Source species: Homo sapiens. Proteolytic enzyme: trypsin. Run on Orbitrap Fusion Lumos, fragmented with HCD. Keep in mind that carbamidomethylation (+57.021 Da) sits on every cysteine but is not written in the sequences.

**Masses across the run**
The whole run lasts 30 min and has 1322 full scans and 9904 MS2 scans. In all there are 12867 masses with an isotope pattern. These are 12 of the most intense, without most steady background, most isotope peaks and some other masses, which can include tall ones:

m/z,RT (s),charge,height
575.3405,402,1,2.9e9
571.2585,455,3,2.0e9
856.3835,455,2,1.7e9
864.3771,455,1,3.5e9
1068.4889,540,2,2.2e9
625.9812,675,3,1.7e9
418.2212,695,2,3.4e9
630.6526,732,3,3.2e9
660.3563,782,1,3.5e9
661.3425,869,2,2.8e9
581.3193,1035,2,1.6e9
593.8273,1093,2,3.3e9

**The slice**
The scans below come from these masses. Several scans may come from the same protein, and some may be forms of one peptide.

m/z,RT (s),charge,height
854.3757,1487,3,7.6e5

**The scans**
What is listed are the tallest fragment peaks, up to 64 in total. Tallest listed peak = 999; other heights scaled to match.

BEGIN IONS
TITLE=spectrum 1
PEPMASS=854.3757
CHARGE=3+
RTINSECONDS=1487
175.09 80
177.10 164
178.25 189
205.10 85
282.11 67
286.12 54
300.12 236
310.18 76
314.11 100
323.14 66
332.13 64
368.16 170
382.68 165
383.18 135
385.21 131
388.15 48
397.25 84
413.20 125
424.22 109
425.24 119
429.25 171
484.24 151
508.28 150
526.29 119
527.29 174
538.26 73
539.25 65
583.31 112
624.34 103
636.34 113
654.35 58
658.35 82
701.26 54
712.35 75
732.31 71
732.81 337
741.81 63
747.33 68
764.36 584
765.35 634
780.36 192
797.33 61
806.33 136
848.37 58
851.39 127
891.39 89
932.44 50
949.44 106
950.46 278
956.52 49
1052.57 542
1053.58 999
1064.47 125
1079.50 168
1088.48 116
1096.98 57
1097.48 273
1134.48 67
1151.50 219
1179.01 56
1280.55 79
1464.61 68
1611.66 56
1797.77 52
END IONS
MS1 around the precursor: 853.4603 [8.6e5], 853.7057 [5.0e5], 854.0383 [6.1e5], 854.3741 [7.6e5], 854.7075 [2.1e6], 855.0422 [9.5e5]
Putative peptide: GFYPSDISVEWESN(deam)GQPENNYK (favoured, 65%); alternatively GFYPSDISVEWESNGQPEN(deam)NYK (outside chance, 15%); alternatively GFYPSDISVEWESNGQ(deam)PENNYK (outside chance, 15%)
The peaks do not settle the modification site.
Explained peaks for the first candidate: 177.10 -> a2 | 205.10 -> b2 | 282.11 -> int. PSD-H2O | 300.12 -> int. PSD | 310.18 -> y2 | 368.16 -> b3 | 382.68 -> y6++ | 388.15 -> int. SN(deam)GQ | 413.20 -> int. PSDI | 424.22 -> y3 | 538.26 -> y4 | 747.33 -> y6-NH3 | 764.36 -> y6 | 780.36 -> b7 | 848.37 -> precursor-H2O+++ | 891.39 -> y15++ | 949.44 -> y8 | 1064.47 -> y9 | 1088.48 -> y19-H2O++ | 1097.48 -> y19++ | 1134.48 -> y10-NH3 | 1151.50 -> y10 | 1179.01 -> y20++ | 1280.55 -> y11 | 1797.77 -> b16

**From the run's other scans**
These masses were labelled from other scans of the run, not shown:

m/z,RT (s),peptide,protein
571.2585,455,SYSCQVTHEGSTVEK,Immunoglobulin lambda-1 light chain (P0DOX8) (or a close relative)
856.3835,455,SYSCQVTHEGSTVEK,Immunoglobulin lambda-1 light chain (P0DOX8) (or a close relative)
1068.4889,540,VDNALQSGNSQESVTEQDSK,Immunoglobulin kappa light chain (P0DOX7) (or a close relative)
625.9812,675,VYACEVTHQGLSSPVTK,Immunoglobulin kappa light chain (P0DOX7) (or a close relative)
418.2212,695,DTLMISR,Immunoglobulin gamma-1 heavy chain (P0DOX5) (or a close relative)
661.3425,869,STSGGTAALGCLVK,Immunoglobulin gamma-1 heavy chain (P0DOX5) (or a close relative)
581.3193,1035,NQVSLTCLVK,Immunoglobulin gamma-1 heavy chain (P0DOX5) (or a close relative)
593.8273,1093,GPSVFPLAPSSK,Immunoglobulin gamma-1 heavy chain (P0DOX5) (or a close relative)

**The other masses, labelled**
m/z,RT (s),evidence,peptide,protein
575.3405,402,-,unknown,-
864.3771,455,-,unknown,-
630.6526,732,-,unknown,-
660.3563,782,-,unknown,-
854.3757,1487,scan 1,GFYPSDISVEWESN(deam)GQPENNYK (site uncertain),IGHG2